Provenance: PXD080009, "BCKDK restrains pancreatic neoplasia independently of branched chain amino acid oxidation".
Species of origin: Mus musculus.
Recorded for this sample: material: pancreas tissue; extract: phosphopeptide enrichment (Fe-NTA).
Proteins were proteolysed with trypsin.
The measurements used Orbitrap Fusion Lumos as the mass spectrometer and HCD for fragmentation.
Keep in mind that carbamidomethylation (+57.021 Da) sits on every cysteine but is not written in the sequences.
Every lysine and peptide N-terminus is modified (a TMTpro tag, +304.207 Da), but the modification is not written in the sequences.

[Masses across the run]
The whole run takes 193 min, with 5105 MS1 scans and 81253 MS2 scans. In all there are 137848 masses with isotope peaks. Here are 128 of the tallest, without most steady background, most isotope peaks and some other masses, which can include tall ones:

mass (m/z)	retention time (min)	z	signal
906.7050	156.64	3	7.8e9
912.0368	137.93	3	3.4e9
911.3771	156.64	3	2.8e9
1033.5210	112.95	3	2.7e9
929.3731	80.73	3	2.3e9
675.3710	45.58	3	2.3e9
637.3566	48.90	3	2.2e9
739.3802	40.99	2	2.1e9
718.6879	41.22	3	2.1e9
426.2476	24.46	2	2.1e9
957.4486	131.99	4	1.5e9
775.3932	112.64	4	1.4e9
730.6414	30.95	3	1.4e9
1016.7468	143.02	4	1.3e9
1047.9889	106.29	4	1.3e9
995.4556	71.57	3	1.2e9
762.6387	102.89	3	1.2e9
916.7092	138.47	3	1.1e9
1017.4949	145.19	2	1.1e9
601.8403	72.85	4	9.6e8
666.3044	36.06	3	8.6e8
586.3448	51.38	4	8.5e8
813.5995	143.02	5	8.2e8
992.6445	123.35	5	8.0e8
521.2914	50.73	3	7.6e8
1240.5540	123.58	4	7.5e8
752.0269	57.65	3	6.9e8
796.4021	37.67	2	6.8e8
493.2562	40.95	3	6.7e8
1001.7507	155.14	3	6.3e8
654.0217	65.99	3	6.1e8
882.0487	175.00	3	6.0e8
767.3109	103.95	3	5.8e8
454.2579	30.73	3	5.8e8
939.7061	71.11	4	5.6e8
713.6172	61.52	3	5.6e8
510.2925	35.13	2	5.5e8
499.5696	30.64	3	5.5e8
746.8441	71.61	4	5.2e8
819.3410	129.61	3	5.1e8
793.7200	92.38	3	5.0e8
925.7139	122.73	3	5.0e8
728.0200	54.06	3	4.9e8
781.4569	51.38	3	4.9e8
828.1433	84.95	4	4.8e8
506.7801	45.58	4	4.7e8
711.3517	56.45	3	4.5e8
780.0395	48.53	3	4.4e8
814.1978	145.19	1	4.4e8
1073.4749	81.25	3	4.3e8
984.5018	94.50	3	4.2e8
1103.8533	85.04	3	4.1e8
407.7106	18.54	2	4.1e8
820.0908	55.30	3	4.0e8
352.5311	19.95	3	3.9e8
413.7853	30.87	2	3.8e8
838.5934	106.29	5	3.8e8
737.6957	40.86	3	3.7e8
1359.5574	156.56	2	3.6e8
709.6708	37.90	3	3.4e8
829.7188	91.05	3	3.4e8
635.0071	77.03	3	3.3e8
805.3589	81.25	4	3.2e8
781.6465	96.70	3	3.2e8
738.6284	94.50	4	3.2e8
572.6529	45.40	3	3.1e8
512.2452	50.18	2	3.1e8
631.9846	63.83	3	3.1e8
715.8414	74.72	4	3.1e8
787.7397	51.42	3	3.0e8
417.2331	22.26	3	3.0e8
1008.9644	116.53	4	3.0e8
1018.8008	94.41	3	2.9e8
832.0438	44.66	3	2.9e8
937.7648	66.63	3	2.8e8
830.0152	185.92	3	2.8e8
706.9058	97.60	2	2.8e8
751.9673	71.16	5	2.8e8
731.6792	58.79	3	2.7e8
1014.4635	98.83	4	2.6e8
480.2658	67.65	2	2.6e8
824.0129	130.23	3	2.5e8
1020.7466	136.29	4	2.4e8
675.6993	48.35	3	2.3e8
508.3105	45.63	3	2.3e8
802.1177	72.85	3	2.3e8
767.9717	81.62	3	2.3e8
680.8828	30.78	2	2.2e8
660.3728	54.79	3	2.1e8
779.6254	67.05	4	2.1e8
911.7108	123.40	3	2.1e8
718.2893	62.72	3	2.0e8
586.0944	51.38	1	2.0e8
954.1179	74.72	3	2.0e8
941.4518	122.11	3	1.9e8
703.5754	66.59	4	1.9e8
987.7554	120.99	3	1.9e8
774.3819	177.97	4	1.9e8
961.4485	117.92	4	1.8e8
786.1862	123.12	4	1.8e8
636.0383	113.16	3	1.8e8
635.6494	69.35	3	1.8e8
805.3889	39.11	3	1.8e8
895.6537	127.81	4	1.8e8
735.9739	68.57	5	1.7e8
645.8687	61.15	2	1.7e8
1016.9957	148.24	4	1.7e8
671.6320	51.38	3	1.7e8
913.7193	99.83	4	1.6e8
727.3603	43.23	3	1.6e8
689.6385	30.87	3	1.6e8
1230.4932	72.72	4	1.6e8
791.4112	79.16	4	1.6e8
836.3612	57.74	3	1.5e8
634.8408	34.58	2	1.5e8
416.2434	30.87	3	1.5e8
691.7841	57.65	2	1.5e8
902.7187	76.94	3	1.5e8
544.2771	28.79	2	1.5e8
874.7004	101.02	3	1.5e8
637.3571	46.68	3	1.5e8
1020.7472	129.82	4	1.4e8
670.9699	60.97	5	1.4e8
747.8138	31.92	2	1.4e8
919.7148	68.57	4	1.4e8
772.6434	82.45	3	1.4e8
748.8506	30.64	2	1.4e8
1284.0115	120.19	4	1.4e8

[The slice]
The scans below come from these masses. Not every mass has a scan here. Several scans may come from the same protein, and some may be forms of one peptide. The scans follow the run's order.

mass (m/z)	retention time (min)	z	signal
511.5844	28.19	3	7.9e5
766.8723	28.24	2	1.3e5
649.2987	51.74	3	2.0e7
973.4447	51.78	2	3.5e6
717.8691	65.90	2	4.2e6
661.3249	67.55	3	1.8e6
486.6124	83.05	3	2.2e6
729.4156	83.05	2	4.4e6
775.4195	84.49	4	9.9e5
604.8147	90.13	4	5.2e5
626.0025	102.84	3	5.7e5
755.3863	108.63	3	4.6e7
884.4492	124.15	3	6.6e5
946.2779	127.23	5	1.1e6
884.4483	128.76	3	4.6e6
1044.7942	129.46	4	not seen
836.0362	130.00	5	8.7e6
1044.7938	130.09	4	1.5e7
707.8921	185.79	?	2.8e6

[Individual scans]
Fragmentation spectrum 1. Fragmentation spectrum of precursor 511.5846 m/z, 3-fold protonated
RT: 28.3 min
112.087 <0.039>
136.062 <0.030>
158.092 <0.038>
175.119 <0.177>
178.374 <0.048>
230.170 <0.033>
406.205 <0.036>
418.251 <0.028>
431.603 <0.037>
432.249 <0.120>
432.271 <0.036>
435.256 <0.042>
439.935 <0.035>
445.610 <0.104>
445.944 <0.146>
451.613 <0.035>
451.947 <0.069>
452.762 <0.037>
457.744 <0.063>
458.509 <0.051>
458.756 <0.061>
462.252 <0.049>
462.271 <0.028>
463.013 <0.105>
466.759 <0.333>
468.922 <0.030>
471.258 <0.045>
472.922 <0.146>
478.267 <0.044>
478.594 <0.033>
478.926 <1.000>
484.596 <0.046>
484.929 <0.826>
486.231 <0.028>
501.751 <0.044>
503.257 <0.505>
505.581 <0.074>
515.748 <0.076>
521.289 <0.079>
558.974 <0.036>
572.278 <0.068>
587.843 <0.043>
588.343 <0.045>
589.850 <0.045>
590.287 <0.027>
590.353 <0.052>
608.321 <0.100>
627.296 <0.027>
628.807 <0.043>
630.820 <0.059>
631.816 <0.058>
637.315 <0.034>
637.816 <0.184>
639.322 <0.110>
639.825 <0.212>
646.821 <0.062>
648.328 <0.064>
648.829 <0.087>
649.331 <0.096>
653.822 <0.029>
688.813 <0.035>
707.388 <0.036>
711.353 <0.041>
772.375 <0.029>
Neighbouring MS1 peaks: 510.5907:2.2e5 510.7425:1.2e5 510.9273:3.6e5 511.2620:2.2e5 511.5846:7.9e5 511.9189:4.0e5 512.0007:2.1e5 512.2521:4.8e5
Ranked matches:
1. SESVRS(ph)PGSSR | 99%
Source protein: Ladinin-1 (Lad1, P57016)
Peak identities:
112.087: Imm-R-NH3
158.092: y(1)-NH3+
175.119: y(1)+
406.205: y(4)+
432.249: b(5)++
457.744: y(9)-H3PO4++
466.759: b(6)-H3PO4++
478.926: parent-H3PO4+++
486.231: y(5)-NH3+
503.257: y(5)+
505.581: parent-H2O+++
515.748: b(6)++
521.289: b(2)+
572.278: y(6)-H3PO4+
608.321: b(3)+
627.296: b(9)-H2O++
707.388: b(4)+

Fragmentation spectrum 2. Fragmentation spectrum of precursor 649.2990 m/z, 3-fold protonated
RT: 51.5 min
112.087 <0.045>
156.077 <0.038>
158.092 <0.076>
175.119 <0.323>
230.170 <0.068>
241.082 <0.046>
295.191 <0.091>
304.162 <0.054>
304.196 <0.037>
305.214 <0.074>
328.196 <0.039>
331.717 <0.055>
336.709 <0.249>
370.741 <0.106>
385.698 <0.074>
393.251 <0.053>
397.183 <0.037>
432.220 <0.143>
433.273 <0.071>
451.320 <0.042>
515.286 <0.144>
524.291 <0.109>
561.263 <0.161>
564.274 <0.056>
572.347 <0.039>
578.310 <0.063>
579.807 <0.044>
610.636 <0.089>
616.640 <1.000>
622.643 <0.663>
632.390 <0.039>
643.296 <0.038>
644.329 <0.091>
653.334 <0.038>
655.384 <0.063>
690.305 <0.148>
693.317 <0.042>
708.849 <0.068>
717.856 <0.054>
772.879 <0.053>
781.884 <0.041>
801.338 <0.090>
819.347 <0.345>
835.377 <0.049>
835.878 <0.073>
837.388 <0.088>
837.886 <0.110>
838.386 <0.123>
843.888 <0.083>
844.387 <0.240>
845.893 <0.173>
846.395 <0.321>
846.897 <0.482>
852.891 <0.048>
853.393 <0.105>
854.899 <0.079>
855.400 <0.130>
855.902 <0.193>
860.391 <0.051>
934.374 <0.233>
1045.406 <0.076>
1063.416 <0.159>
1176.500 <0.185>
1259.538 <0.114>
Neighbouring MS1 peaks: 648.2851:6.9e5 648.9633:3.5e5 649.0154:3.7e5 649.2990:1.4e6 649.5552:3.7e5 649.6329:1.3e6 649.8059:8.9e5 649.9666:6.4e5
Ranked matches:
1. QRT(ph)LEDEEEQER | 99%
Source protein: Ladinin-1 (Lad1, P57016)
Peak identities:
112.087: Imm-R-NH3
158.092: y(1)-NH3+
175.119: y(1)+
295.191: b(2)++
304.162: y(2)+
305.214: intact tag
336.709: b(3)-H3PO4++
385.698: b(3)++
393.251: b(4)-H3PO4++
432.220: y(3)+
433.273: b(1)+
515.286: b(6)-H3PO4++
561.263: y(4)+
564.274: b(6)++
572.347: b(2)-NH3+
579.807: b(7)-H3PO4++
616.640: parent-H3PO4+++
643.296: parent-H2O+++
644.329: b(8)-H3PO4++
690.305: y(5)+
693.317: b(8)++
708.849: b(9)-H3PO4++
772.879: b(10)-H3PO4++
801.338: y(6)-H2O+
819.347: y(6)+
934.374: y(7)+
1045.406: y(8)-H2O+
1063.416: y(8)+
1176.500: y(9)+
1259.538: y(10)-H3PO4+

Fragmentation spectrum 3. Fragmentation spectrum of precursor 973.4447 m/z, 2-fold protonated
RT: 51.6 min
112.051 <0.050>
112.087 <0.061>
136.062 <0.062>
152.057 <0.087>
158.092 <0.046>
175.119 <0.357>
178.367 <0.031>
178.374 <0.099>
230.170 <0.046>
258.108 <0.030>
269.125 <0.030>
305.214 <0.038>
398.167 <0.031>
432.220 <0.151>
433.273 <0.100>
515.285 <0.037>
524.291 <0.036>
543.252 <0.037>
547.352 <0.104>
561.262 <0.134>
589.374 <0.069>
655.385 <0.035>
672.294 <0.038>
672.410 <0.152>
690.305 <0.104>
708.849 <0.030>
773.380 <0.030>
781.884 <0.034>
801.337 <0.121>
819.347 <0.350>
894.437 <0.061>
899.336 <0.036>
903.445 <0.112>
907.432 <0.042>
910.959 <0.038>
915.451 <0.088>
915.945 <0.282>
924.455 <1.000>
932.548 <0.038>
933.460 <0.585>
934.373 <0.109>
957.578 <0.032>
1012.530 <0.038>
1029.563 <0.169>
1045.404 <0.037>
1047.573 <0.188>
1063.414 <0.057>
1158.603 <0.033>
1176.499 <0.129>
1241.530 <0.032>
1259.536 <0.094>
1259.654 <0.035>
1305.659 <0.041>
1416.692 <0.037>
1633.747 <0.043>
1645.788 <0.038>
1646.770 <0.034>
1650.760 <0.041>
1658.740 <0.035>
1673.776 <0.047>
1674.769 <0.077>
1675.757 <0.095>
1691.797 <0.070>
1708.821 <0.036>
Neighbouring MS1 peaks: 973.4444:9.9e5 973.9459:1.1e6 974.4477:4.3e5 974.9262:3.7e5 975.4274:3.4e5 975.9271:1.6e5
The same neutral mass as scan 2, at another charge and at about the same time. Recurring here: that scan's y(1)+, y(3)+, y(4)+, y(5)+, y(6)+, y(7)+, y(8)+ and y(9)+.
Ranked matches:
1. QRT(ph)LEDEEEQER | 99%
Source protein: Ladinin-1 (Lad1, P57016)
Peak identities:
112.087: Imm-R-NH3
158.092: y(1)-NH3+
175.119: y(1)+
258.108: EQ internal
305.214: intact tag
432.220: y(3)+
433.273: b(1)+
515.285: b(6)-H3PO4++
543.252: y(4)-H2O+
561.262: y(4)+
589.374: b(2)+
672.294: y(5)-H2O+
672.410: b(3)-H3PO4+
690.305: y(5)+
708.849: b(9)-H3PO4++
801.337: y(6)-H2O+
819.347: y(6)+
924.455: parent-H3PO4++
934.373: y(7)+
1029.563: b(6)-H3PO4+
1045.404: y(8)-H2O+
1063.414: y(8)+
1158.603: b(7)-H3PO4+
1176.499: y(9)+
1259.536: y(10)-H3PO4+
1416.692: b(9)-H3PO4+

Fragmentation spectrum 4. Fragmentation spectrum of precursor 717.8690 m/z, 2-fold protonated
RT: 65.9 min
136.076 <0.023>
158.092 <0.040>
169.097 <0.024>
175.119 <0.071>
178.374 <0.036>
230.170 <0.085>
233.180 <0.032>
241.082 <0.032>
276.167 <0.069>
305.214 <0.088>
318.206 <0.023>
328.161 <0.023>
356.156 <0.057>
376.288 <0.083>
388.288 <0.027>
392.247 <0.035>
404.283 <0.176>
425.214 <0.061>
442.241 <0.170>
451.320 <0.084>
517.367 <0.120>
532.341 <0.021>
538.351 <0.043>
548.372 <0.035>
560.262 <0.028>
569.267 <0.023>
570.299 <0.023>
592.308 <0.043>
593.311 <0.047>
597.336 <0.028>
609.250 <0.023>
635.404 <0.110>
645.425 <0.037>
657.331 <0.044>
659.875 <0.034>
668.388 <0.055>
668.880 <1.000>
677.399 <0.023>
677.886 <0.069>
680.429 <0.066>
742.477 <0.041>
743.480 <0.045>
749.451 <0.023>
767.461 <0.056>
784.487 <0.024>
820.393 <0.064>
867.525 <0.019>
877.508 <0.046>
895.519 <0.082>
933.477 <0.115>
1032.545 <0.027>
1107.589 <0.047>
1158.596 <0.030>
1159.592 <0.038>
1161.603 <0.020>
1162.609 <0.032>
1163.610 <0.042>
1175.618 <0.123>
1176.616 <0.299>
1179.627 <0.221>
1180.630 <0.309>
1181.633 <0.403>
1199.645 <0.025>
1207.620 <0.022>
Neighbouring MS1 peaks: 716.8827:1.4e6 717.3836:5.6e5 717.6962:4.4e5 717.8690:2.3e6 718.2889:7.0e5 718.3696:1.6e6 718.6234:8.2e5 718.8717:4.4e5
Ranked matches:
1. VIYSQPS(ph)TR | 98%
Source protein: Junctional adhesion molecule A (F11r, O88792)
Peak identities:
136.076: Imm-Y
158.092: y(1)-NH3+
175.119: y(1)+
276.167: y(2)+
305.214: intact tag
376.288: a(1)+
404.283: b(1)+
442.241: y(4)-H3PO4+
517.367: b(2)+
570.299: y(5)-H3PO4+
657.331: y(6)-H3PO4+
668.880: parent-H3PO4++
680.429: b(3)+
749.451: b(4)-H2O+
767.461: b(4)+
820.393: y(7)-H3PO4+
867.525: a(5)+
877.508: b(5)-H2O+
895.519: b(5)+
933.477: y(8)-H3PO4+

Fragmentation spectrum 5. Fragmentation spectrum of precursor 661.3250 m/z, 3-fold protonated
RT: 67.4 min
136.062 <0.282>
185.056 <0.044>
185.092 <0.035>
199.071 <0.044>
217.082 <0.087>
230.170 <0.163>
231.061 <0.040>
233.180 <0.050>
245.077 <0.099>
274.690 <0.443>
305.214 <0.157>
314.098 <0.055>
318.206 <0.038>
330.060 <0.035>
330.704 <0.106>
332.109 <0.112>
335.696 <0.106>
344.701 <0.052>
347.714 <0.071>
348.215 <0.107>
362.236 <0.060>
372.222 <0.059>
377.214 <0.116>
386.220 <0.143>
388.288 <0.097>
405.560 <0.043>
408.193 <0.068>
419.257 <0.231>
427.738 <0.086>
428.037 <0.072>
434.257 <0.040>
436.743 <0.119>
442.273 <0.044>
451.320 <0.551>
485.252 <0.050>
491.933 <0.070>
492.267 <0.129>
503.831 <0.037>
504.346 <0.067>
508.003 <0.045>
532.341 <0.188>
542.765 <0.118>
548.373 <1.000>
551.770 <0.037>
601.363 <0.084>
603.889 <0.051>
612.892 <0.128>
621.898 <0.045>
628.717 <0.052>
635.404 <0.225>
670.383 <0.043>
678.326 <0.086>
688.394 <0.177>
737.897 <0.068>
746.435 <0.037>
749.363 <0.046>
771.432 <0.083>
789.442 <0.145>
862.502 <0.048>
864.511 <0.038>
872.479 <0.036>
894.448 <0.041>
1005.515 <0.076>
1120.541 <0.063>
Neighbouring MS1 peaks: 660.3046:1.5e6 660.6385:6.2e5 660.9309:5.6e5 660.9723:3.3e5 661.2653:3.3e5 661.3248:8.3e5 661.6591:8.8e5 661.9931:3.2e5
Ranked matches:
1. NLS(ph)STTDDESPK | 70%
2. NLSS(ph)TTDDESPK | 30%
Same sequence; the site is what is uncertain.
Source protein: Ladinin-1 (Lad1, P57016)
Peak identities, taking the likeliest candidate:
185.092: SP internal
199.071: TD-H2O internal
217.082: TD internal
231.061: DD internal
245.077: DE internal
274.690: y(2)++
305.214: intact tag
314.098: TDD-H2O internal
318.206: y(3)++
332.109: TDD internal
419.257: b(1)+
451.320: y(1)+
504.346: a(2)+
532.341: b(2)+
548.373: y(2)+
601.363: b(3)-H3PO4+
635.404: y(3)+
688.394: b(4)-H3PO4+
746.435: y(4)-H2O+
789.442: b(5)-H3PO4+
1005.515: b(7)-H3PO4+
1120.541: b(8)-H3PO4+

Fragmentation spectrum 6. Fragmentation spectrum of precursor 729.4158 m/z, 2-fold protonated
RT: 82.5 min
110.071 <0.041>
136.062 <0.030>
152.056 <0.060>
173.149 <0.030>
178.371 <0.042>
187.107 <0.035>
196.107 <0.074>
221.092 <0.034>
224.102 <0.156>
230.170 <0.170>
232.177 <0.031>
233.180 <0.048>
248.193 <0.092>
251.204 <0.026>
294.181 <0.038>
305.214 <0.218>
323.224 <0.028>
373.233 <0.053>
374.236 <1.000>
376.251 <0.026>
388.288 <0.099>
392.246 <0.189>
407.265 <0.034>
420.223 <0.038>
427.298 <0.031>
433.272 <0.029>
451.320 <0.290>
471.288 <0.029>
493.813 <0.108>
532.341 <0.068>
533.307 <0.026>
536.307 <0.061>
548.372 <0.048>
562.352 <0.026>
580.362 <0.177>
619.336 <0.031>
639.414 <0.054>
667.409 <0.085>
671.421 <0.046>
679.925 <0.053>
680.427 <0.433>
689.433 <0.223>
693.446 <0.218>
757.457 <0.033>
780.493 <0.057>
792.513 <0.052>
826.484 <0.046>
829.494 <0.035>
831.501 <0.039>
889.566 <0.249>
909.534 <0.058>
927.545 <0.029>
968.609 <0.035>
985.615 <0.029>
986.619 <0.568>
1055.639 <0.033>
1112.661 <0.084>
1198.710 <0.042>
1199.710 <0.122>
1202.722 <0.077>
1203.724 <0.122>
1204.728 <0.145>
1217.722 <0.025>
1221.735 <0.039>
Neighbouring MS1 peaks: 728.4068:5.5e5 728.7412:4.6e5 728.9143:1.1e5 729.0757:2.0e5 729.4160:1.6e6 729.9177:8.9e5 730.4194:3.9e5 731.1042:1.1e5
Ranked matches:
1. S(ph)PPVLEK | 99%
Source protein: Ladinin-1 (Lad1, P57016)
Peak identities:
294.181: PPV internal
305.214: intact tag
407.265: PPVL internal
451.320: y(1)+
471.288: b(2)-H3PO4+
493.813: y(6)++
536.307: PPVLE internal
562.352: y(2)-H2O+
580.362: y(2)+
667.409: b(4)-H3PO4+
680.427: parent-H3PO4++
693.446: y(3)+
780.493: b(5)-H3PO4+
792.513: y(4)+
889.566: y(5)+
909.534: b(6)-H3PO4+
968.609: y(6)-H2O+
986.619: y(6)+

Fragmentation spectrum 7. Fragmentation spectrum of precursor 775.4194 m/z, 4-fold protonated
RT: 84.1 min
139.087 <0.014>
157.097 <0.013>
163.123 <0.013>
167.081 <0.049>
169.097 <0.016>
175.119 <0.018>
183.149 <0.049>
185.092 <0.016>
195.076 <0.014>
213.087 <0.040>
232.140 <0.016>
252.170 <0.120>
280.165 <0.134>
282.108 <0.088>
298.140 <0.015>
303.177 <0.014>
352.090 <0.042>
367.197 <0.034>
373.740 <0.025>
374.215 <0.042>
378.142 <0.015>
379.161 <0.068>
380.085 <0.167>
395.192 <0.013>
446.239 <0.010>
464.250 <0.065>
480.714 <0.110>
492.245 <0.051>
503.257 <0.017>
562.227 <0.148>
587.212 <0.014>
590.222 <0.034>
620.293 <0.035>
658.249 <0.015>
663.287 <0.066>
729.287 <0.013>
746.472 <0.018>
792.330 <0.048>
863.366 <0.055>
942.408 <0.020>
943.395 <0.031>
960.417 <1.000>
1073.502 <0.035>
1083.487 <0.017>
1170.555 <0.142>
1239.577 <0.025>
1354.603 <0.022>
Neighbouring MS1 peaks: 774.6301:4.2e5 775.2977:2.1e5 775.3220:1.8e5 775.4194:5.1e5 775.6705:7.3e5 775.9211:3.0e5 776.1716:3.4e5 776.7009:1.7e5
Ranked matches:
1. ALPDKSPPSSAEQST(ph)PAPPTK | 20%
2. ALPDKS(ph)PPSSAEQSTPAPPTK | 15%
3. ALPDKSPPSSAEQS(ph)TPAPPTK | 10%
4. ALPDKSPPSS(ph)AEQSTPAPPTK | 5%
Same sequence; the site is what is uncertain.
Source protein: Ladinin-1 (Lad1, P57016), if the peptide is right
Peak identities, taking the likeliest candidate:
373.740: y(4)++
746.472: y(4)+

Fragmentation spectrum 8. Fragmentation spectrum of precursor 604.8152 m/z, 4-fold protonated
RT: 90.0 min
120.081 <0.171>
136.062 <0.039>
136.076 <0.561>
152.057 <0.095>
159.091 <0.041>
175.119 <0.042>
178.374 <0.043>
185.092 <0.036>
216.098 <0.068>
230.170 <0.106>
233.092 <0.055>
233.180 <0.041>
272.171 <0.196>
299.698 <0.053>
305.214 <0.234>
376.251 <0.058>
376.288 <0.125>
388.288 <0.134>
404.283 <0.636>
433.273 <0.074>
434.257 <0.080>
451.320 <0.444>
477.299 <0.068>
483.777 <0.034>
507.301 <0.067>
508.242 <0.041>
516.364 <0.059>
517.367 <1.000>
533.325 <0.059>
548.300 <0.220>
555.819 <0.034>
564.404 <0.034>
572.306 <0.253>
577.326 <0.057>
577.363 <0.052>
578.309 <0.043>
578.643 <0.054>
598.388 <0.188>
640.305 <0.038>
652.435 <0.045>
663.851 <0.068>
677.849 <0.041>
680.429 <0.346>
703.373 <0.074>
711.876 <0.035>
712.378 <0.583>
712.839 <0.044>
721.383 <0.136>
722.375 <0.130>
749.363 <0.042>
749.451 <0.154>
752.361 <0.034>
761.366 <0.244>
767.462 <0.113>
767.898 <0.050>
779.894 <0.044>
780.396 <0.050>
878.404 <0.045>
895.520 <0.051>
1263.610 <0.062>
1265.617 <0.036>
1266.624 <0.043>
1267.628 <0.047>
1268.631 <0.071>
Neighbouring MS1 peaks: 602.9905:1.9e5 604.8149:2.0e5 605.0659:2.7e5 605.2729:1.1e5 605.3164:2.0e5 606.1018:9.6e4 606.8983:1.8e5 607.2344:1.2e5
Relative to scan 4, the neutral mass is about 981.51 Da heavier. Recurring here: scan 4's b(1)+, b(2)+, b(3)+, b(4)+ and b(5)+.
Ranked matches:
1. VIYSQPSTRS(ph)EGEFK | 55%
2. VIYSQPS(ph)TRSEGEFK | 25%
3. VIYSQPST(ph)RSEGEFK | 20%
Same sequence; the site is what is uncertain.
Source protein: Junctional adhesion molecule A (F11r, O88792)
Peak identities, taking the likeliest candidate:
120.081: Imm-F
136.076: Imm-Y
185.092: PS internal
216.098: SQ internal
299.698: y(2)++
305.214: intact tag
376.288: a(1)+
404.283: b(1)+
451.320: y(1)+
517.367: b(2)+
598.388: y(2)+
652.435: a(3)+
663.851: y(9)-H3PO4++
680.429: b(3)+
712.378: y(10)-H3PO4++
712.839: y(9)++
749.451: b(4)-H2O+
752.361: y(10)-H2O++
761.366: y(10)++
767.462: b(4)+
895.520: b(5)+

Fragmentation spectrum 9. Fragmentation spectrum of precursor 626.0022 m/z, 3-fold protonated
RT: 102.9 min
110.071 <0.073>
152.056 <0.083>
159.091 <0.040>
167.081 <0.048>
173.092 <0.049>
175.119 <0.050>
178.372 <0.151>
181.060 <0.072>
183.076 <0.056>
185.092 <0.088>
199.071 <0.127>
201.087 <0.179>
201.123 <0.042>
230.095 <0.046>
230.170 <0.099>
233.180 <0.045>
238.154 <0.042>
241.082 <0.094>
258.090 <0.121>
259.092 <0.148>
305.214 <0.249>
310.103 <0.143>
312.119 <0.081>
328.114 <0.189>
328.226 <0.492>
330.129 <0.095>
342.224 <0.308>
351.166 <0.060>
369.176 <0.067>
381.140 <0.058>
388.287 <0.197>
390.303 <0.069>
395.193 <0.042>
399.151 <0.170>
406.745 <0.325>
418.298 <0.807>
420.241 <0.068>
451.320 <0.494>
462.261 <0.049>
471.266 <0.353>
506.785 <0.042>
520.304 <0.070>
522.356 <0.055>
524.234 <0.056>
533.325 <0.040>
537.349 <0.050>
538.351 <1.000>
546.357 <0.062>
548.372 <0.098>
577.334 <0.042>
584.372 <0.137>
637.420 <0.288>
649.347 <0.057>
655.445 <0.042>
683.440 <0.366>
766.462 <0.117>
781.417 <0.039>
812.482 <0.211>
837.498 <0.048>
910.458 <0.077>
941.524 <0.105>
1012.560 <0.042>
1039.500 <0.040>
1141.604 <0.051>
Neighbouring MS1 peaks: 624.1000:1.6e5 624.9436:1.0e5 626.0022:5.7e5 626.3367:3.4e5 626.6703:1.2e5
Ranked matches:
1. LPS(ph)VEEAEVSK | 99%
Source protein: Ladinin-1 (Lad1, P57016)
Peak identities:
173.092: EA-CO internal
183.076: EA-H2O internal
201.087: EA internal
241.082: EE-H2O internal
259.092: EE internal
305.214: intact tag
312.119: EEA-H2O internal
330.129: EEA internal
390.303: a(1)+
418.298: b(1)+
451.320: y(1)+
538.351: y(2)+
584.372: b(3)-H3PO4+
637.420: y(3)+
683.440: b(4)-H3PO4+
766.462: y(4)+
781.417: b(4)+
812.482: b(5)-H3PO4+
837.498: y(5)+
910.458: b(5)+
941.524: b(6)-H3PO4+
1012.560: b(7)-H3PO4+
1039.500: b(6)+
1141.604: b(8)-H3PO4+

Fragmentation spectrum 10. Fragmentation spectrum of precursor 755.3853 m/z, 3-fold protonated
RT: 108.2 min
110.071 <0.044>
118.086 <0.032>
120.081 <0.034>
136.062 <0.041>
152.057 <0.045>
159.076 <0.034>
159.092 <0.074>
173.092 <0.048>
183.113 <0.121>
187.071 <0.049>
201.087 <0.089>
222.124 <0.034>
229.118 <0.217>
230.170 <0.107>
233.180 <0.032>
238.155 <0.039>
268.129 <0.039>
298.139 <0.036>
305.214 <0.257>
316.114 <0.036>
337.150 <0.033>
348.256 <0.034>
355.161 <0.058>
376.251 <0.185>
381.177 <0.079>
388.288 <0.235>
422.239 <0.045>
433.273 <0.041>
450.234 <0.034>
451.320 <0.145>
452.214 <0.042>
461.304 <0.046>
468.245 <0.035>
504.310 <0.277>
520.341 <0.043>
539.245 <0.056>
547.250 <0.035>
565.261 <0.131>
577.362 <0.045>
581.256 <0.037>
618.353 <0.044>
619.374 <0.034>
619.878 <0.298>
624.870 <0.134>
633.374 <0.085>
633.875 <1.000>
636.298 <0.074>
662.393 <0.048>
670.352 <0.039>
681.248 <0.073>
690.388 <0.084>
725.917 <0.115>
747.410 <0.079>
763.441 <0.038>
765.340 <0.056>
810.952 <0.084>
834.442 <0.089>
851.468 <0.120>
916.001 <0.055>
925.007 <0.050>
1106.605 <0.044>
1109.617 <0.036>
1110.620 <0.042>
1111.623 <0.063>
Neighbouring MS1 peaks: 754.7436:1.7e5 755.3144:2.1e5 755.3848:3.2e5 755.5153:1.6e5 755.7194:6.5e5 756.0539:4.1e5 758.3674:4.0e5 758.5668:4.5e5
Ranked matches:
1. AQWGSKPSTS(ph)LDAEV | 55%
2. AQWGSKPST(ph)SLDAEV | 30%
3. AQWGSKPS(ph)TSLDAEV | 10%
Same sequence; the site is what is uncertain.
Source protein: Ladinin-1 (Lad1, P57016)
Peak identities, taking the likeliest candidate:
118.086: y(1)+
159.076: DA-CO internal
159.092: Imm-W
173.092: AE-CO internal
187.071: DA internal
201.087: AE internal
229.118: y(2)-H2O+
305.214: intact tag
316.114: DAE internal
348.256: a(1)+
376.251: b(1)+
504.310: b(2)+
520.341: SK internal
577.362: GSK internal
624.870: b(6)-H2O++
633.875: b(6)++
662.393: a(3)+
681.248: PSTS(ph)LD internal
690.388: b(3)+
725.917: b(8)++
747.410: b(4)+
763.441: WGSK internal
810.952: b(10)-H3PO4++
834.442: b(5)+
925.007: b(12)-H3PO4++

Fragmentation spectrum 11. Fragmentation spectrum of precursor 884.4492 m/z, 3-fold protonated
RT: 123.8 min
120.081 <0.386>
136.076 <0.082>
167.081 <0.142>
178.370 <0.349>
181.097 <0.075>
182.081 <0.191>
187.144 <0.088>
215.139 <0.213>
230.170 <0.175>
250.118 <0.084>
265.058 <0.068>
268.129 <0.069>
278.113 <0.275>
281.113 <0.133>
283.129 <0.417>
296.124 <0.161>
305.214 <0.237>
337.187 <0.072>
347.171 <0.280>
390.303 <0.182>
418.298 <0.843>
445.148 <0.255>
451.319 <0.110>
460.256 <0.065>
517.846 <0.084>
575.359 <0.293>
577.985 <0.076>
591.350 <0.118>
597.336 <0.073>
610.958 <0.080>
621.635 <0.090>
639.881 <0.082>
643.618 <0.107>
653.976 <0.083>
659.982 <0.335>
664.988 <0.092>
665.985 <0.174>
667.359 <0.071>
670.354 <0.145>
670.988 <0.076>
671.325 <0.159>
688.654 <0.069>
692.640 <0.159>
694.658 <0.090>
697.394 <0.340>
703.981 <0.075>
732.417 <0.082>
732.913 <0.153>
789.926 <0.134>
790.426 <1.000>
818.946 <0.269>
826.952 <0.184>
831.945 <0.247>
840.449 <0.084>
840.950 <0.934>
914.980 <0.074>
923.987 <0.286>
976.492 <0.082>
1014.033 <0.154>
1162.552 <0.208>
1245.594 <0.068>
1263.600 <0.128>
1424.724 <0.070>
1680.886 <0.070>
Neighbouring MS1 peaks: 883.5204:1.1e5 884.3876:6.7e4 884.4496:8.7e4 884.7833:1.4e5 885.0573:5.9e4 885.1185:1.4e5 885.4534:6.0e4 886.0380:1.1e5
Ranked matches:
1. IPSKDEDADTPS(ph)PTLLTY | 95%
Source protein: Ladinin-1 (Lad1, P57016)
Peak identities:
136.076: Imm-Y
182.081: y(1)+
187.144: TL-CO internal
215.139: TL internal
265.058: PS(ph) internal
283.129: y(2)+
305.214: intact tag
390.303: a(1)+
418.298: b(1)+
517.846: b(4)++
575.359: b(5)++
639.881: b(6)++
697.394: b(7)++
732.417: PSKD internal
732.913: b(8)++
790.426: b(9)++
831.945: b(10)-H2O++
840.950: b(10)++
923.987: b(12)-H3PO4++
976.492: y(15)-H3PO4++
1680.886: b(10)+

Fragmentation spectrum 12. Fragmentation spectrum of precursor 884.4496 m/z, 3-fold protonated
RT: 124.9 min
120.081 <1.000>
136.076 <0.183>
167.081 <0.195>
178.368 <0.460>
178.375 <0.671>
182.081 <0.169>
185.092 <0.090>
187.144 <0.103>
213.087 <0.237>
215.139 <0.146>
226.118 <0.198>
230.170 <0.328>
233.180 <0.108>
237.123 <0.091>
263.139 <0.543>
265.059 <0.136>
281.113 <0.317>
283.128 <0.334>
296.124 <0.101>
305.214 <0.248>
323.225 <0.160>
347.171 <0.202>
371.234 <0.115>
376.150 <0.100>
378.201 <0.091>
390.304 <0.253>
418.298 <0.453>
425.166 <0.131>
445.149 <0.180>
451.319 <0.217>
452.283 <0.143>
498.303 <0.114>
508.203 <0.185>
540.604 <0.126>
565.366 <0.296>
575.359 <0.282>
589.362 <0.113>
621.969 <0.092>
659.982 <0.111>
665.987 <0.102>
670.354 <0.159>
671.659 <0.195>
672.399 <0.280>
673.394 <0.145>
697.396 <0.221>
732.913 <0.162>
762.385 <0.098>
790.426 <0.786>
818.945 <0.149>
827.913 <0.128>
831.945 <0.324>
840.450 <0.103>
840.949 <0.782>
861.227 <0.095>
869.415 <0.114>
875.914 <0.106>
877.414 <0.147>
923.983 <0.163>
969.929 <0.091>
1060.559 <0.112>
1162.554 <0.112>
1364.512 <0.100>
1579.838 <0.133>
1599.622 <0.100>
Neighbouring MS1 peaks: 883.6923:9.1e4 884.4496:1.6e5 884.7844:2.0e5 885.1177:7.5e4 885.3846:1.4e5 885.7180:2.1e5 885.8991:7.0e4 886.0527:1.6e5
Same precursor as scan 11. The peaks in common include that scan's b(1)+, b(5)++, b(7)++, b(8)++, b(9)++, b(10)++, y(1)+ and y(2)+.
Ranked matches:
1. IPSKDEDADTPS(ph)PTLLTY | 80%
2. IPSKDEDADT(ph)PSPTLLTY | 15%
Same sequence; the site is what is uncertain.
Source protein: Ladinin-1 (Lad1, P57016)
Peak identities, taking the likeliest candidate:
136.076: Imm-Y
182.081: y(1)+
283.128: y(2)+
305.214: intact tag
378.201: y(3)-H2O+
390.304: a(1)+
418.298: b(1)+
575.359: b(5)++
697.396: b(7)++
732.913: b(8)++
790.426: b(9)++
831.945: b(10)-H2O++
840.949: b(10)++
923.983: b(12)-H3PO4++
1579.838: b(9)+

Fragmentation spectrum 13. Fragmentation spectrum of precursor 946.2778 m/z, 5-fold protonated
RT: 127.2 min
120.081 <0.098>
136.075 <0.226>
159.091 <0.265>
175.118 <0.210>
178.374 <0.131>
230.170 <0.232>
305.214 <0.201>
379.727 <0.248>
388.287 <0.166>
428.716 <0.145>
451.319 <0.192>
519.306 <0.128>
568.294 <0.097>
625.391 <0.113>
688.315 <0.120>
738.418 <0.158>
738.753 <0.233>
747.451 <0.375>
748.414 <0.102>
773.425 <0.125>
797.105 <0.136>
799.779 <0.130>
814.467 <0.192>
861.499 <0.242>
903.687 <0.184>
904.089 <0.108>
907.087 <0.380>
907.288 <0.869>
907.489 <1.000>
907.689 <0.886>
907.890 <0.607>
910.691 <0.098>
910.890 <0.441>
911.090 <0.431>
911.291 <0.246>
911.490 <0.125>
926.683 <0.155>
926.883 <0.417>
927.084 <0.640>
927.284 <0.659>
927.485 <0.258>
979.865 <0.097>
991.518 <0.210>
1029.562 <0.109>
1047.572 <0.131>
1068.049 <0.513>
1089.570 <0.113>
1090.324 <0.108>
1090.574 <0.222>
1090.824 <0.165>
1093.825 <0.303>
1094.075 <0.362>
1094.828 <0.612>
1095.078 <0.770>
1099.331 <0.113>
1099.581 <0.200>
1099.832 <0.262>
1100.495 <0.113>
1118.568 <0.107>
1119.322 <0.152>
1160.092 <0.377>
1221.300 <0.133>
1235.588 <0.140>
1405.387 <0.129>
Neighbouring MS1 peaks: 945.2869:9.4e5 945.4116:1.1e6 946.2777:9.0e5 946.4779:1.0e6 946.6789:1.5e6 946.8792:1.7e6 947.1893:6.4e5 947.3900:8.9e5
Ranked matches:
1. S(ph)VERLPS(ph)VEEAEVSKPSPPASKDEDEDFQAILR | 55%
2. S(ph)VERLPSVEEAEVSKPS(ph)PPASKDEDEDFQAILR | 20%
3. S(ph)VERLPSVEEAEVS(ph)KPSPPASKDEDEDFQAILR | 10%
Same sequence; the site is what is uncertain.
Source protein: Ladinin-1 (Lad1, P57016)
Peak identities, taking the likeliest candidate:
120.081: Imm-F
175.118: y(1)+
305.214: intact tag
379.727: b(4)-H3PO4++
428.716: b(4)++
568.294: b(7)-H3PO4++
747.451: y(6)+
926.683: parent-H3PO4^5
926.883: parent-H3PO4^5 isotope
927.084: parent-H3PO4^5 2nd isotope
927.284: parent-H3PO4^5 3rd isotope
979.865: y(21)+++
991.518: y(8)+
1068.049: y(16)++
1089.570: y(24)+++
1160.092: y(18)++
1235.588: y(10)+

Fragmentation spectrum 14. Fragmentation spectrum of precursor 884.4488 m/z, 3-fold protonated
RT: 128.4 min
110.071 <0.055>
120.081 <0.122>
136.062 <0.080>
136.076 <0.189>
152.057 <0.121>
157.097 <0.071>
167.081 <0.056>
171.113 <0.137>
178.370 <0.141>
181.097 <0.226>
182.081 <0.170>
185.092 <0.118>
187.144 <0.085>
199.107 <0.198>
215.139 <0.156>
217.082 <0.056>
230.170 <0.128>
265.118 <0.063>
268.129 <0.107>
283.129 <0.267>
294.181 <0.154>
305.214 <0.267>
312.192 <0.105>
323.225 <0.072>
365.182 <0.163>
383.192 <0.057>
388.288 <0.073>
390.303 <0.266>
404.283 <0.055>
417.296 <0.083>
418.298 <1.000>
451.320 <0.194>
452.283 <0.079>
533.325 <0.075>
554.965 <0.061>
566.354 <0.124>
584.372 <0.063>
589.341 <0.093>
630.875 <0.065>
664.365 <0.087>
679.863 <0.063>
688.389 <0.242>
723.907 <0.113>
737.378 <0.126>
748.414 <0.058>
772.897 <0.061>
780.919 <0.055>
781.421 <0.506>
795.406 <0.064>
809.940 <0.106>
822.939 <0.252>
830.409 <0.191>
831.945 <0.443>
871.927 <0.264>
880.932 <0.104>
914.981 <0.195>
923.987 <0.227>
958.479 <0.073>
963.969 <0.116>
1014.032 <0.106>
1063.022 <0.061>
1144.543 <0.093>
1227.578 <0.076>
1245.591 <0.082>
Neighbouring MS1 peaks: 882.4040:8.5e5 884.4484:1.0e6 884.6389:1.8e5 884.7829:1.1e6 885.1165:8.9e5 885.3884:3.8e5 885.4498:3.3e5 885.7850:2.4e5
The same precursor as scan 11, but 5 min later. A modification may sit on another residue here, which would move the fragments between the two sites. The peaks in common include scan 11's b(1)+, y(1)+ and y(2)+.
Ranked matches:
1. IPS(ph)KDEDADTPSPTLLTY | 99%
Source protein: Ladinin-1 (Lad1, P57016)
Peak identities:
136.076: Imm-Y
157.097: PS-CO internal
167.081: PS-H2O internal
171.113: TP-CO internal
181.097: TP-H2O internal
182.081: y(1)+
185.092: PS internal
187.144: TL-CO internal
199.107: TP internal
215.139: TL internal
217.082: DT internal
265.118: y(2)-H2O+
283.129: y(2)+
294.181: PTL-H2O internal
305.214: intact tag
312.192: PTL internal
383.192: TPSP internal
390.303: a(1)+
418.298: b(1)+
566.354: b(5)-H3PO4++
584.372: b(3)-H3PO4+
630.875: b(6)-H3PO4++
679.863: b(6)++
688.389: b(7)-H3PO4++
723.907: b(8)-H3PO4++
737.378: b(7)++
772.897: b(8)++
781.421: b(9)-H3PO4++
830.409: b(9)++
831.945: b(10)-H3PO4++
871.927: b(10)-H2O++
880.932: b(10)++
923.987: b(12)-H3PO4++
963.969: b(12)-H2O++
1063.022: b(14)-H2O++

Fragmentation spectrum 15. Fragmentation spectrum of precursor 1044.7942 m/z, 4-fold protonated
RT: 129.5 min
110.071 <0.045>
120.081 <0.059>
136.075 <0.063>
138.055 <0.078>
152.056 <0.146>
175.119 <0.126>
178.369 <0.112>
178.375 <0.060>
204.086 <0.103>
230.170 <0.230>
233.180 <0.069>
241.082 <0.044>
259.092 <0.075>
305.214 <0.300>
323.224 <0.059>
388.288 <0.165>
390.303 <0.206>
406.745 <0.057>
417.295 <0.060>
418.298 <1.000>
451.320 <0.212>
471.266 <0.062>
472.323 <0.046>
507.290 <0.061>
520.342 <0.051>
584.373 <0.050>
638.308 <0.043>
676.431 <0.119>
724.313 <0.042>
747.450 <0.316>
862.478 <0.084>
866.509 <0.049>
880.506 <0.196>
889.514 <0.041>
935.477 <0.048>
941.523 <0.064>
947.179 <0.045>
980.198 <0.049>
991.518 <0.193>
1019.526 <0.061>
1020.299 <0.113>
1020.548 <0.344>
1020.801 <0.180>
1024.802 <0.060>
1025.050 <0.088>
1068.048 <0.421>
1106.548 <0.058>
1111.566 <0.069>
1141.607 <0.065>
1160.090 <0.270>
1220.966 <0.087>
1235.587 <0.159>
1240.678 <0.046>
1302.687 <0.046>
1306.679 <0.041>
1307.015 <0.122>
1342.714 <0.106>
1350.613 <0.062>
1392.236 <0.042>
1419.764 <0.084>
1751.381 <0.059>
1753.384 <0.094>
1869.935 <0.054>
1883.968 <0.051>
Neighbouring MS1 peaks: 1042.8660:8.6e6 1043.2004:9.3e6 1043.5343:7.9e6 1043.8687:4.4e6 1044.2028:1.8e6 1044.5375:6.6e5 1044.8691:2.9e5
Ranked matches:
1. LPS(ph)VEEAEVSKPSPPASKDEDEDFQAILR | 99%
Source protein: Ladinin-1 (Lad1, P57016)
Peak identities:
120.081: Imm-F
175.119: y(1)+
241.082: EE-H2O internal
259.092: EE internal
305.214: intact tag
390.303: a(1)+
418.298: b(1)+
472.323: y(4)+
520.342: SK internal
584.373: b(3)-H3PO4+
747.450: y(6)+
862.478: y(7)+
880.506: b(11)-H3PO4++
935.477: y(13)++
941.523: b(6)-H3PO4+
991.518: y(8)+
1019.526: y(15)++
1020.299: parent-H3PO4++++
1020.548: parent-H3PO4++++ isotope
1020.801: parent-H3PO4++++ 2nd isotope
1068.048: y(16)++
1106.548: y(9)+
1111.566: y(17)++
1141.607: b(8)-H3PO4+
1160.090: y(18)++
1235.587: y(10)+
1240.678: b(9)-H3PO4+
1350.613: y(11)+
1419.764: y(20)++
1869.935: y(13)+

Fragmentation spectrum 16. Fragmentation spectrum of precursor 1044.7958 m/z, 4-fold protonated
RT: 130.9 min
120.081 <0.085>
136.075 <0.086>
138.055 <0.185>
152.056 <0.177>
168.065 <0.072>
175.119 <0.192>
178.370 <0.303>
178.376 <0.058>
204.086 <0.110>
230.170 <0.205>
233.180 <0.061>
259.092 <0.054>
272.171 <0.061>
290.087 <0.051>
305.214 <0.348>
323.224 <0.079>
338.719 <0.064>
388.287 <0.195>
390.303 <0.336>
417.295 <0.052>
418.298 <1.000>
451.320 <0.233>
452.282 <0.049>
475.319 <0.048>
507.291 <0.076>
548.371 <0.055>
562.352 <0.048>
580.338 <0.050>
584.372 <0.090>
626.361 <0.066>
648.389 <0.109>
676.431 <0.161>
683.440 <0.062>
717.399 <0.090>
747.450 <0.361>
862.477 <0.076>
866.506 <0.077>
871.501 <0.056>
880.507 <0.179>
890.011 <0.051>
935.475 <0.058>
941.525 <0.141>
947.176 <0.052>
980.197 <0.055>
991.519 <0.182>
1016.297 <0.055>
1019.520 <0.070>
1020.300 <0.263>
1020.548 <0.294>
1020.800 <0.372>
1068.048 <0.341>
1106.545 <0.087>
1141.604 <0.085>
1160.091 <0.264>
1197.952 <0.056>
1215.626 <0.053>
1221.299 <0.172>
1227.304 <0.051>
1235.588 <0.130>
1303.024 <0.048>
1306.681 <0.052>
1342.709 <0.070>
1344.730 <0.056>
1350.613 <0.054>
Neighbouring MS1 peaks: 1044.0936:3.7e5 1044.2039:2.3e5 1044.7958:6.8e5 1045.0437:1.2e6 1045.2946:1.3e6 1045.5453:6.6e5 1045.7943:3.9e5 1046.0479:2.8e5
The same precursor as scan 15. The peaks in common include scan 15's y(8)+, y(9)+, y(10)+, y(11)+, y(13)++, y(15)++, y(16)++ and y(18)++.
Ranked matches:
1. LPS(ph)VEEAEVSKPSPPASKDEDEDFQAILR | 99%
Source protein: Ladinin-1 (Lad1, P57016)
Peak identities:
120.081: Imm-F
175.119: y(1)+
259.092: EE internal
305.214: intact tag
390.303: a(1)+
418.298: b(1)+
584.372: b(3)-H3PO4+
683.440: b(4)-H3PO4+
747.450: y(6)+
862.477: y(7)+
880.507: b(11)-H3PO4++
935.475: y(13)++
941.525: b(6)-H3PO4+
991.519: y(8)+
1019.520: y(15)++
1020.300: parent-H3PO4++++
1020.548: parent-H3PO4++++ isotope
1020.800: parent-H3PO4++++ 2nd isotope
1068.048: y(16)++
1106.545: y(9)+
1141.604: b(8)-H3PO4+
1160.091: y(18)++
1235.588: y(10)+
1350.613: y(11)+

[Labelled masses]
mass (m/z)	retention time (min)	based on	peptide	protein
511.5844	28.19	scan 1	SESVRS(ph)PGSSR	Lad1
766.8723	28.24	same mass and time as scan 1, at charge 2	SESVRS(ph)PGSSR	Lad1
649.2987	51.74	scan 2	QRT(ph)LEDEEEQER	Lad1
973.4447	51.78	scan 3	QRT(ph)LEDEEEQER	Lad1
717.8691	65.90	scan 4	VIYSQPS(ph)TR	F11r
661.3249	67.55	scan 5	NLS(ph)STTDDESPK (site uncertain)	Lad1
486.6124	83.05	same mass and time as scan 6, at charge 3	S(ph)PPVLEK	Lad1
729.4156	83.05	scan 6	S(ph)PPVLEK	Lad1
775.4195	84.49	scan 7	ALPDKSPPSSAEQST(ph)PAPPTK (only a guess)	Lad1, if the peptide is right
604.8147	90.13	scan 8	VIYSQPSTRS(ph)EGEFK (site uncertain)	F11r
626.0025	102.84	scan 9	LPS(ph)VEEAEVSK	Lad1
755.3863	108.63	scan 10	AQWGSKPSTS(ph)LDAEV (site uncertain)	Lad1
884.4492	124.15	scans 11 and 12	IPSKDEDADTPS(ph)PTLLTY	Lad1
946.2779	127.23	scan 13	S(ph)VERLPS(ph)VEEAEVSKPSPPASKDEDEDFQAILR (site uncertain)	Lad1
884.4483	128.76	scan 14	IPS(ph)KDEDADTPSPTLLTY	Lad1
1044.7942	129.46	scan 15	LPS(ph)VEEAEVSKPSPPASKDEDEDFQAILR	Lad1
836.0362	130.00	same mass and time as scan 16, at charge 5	LPS(ph)VEEAEVSKPSPPASKDEDEDFQAILR	Lad1
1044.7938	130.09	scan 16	LPS(ph)VEEAEVSKPSPPASKDEDEDFQAILR	Lad1
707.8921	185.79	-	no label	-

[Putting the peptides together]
- Scans 1, 2, 3, 5, 6, 9, 10, 11, 12, 13, 14, 15 and 16: 9 peptides of Ladinin-1 (Lad1, P57016). These scans cover residues 17-28, 36-47, 56-88, 259-265, 356-373, 429-439 and 514-528 of its 528 residues. Scan 7 may belong here too.
- Scans 4 and 8: 2 peptides of Junctional adhesion molecule A (F11r, O88792). These scans cover residues 279-293 of its 300 residues.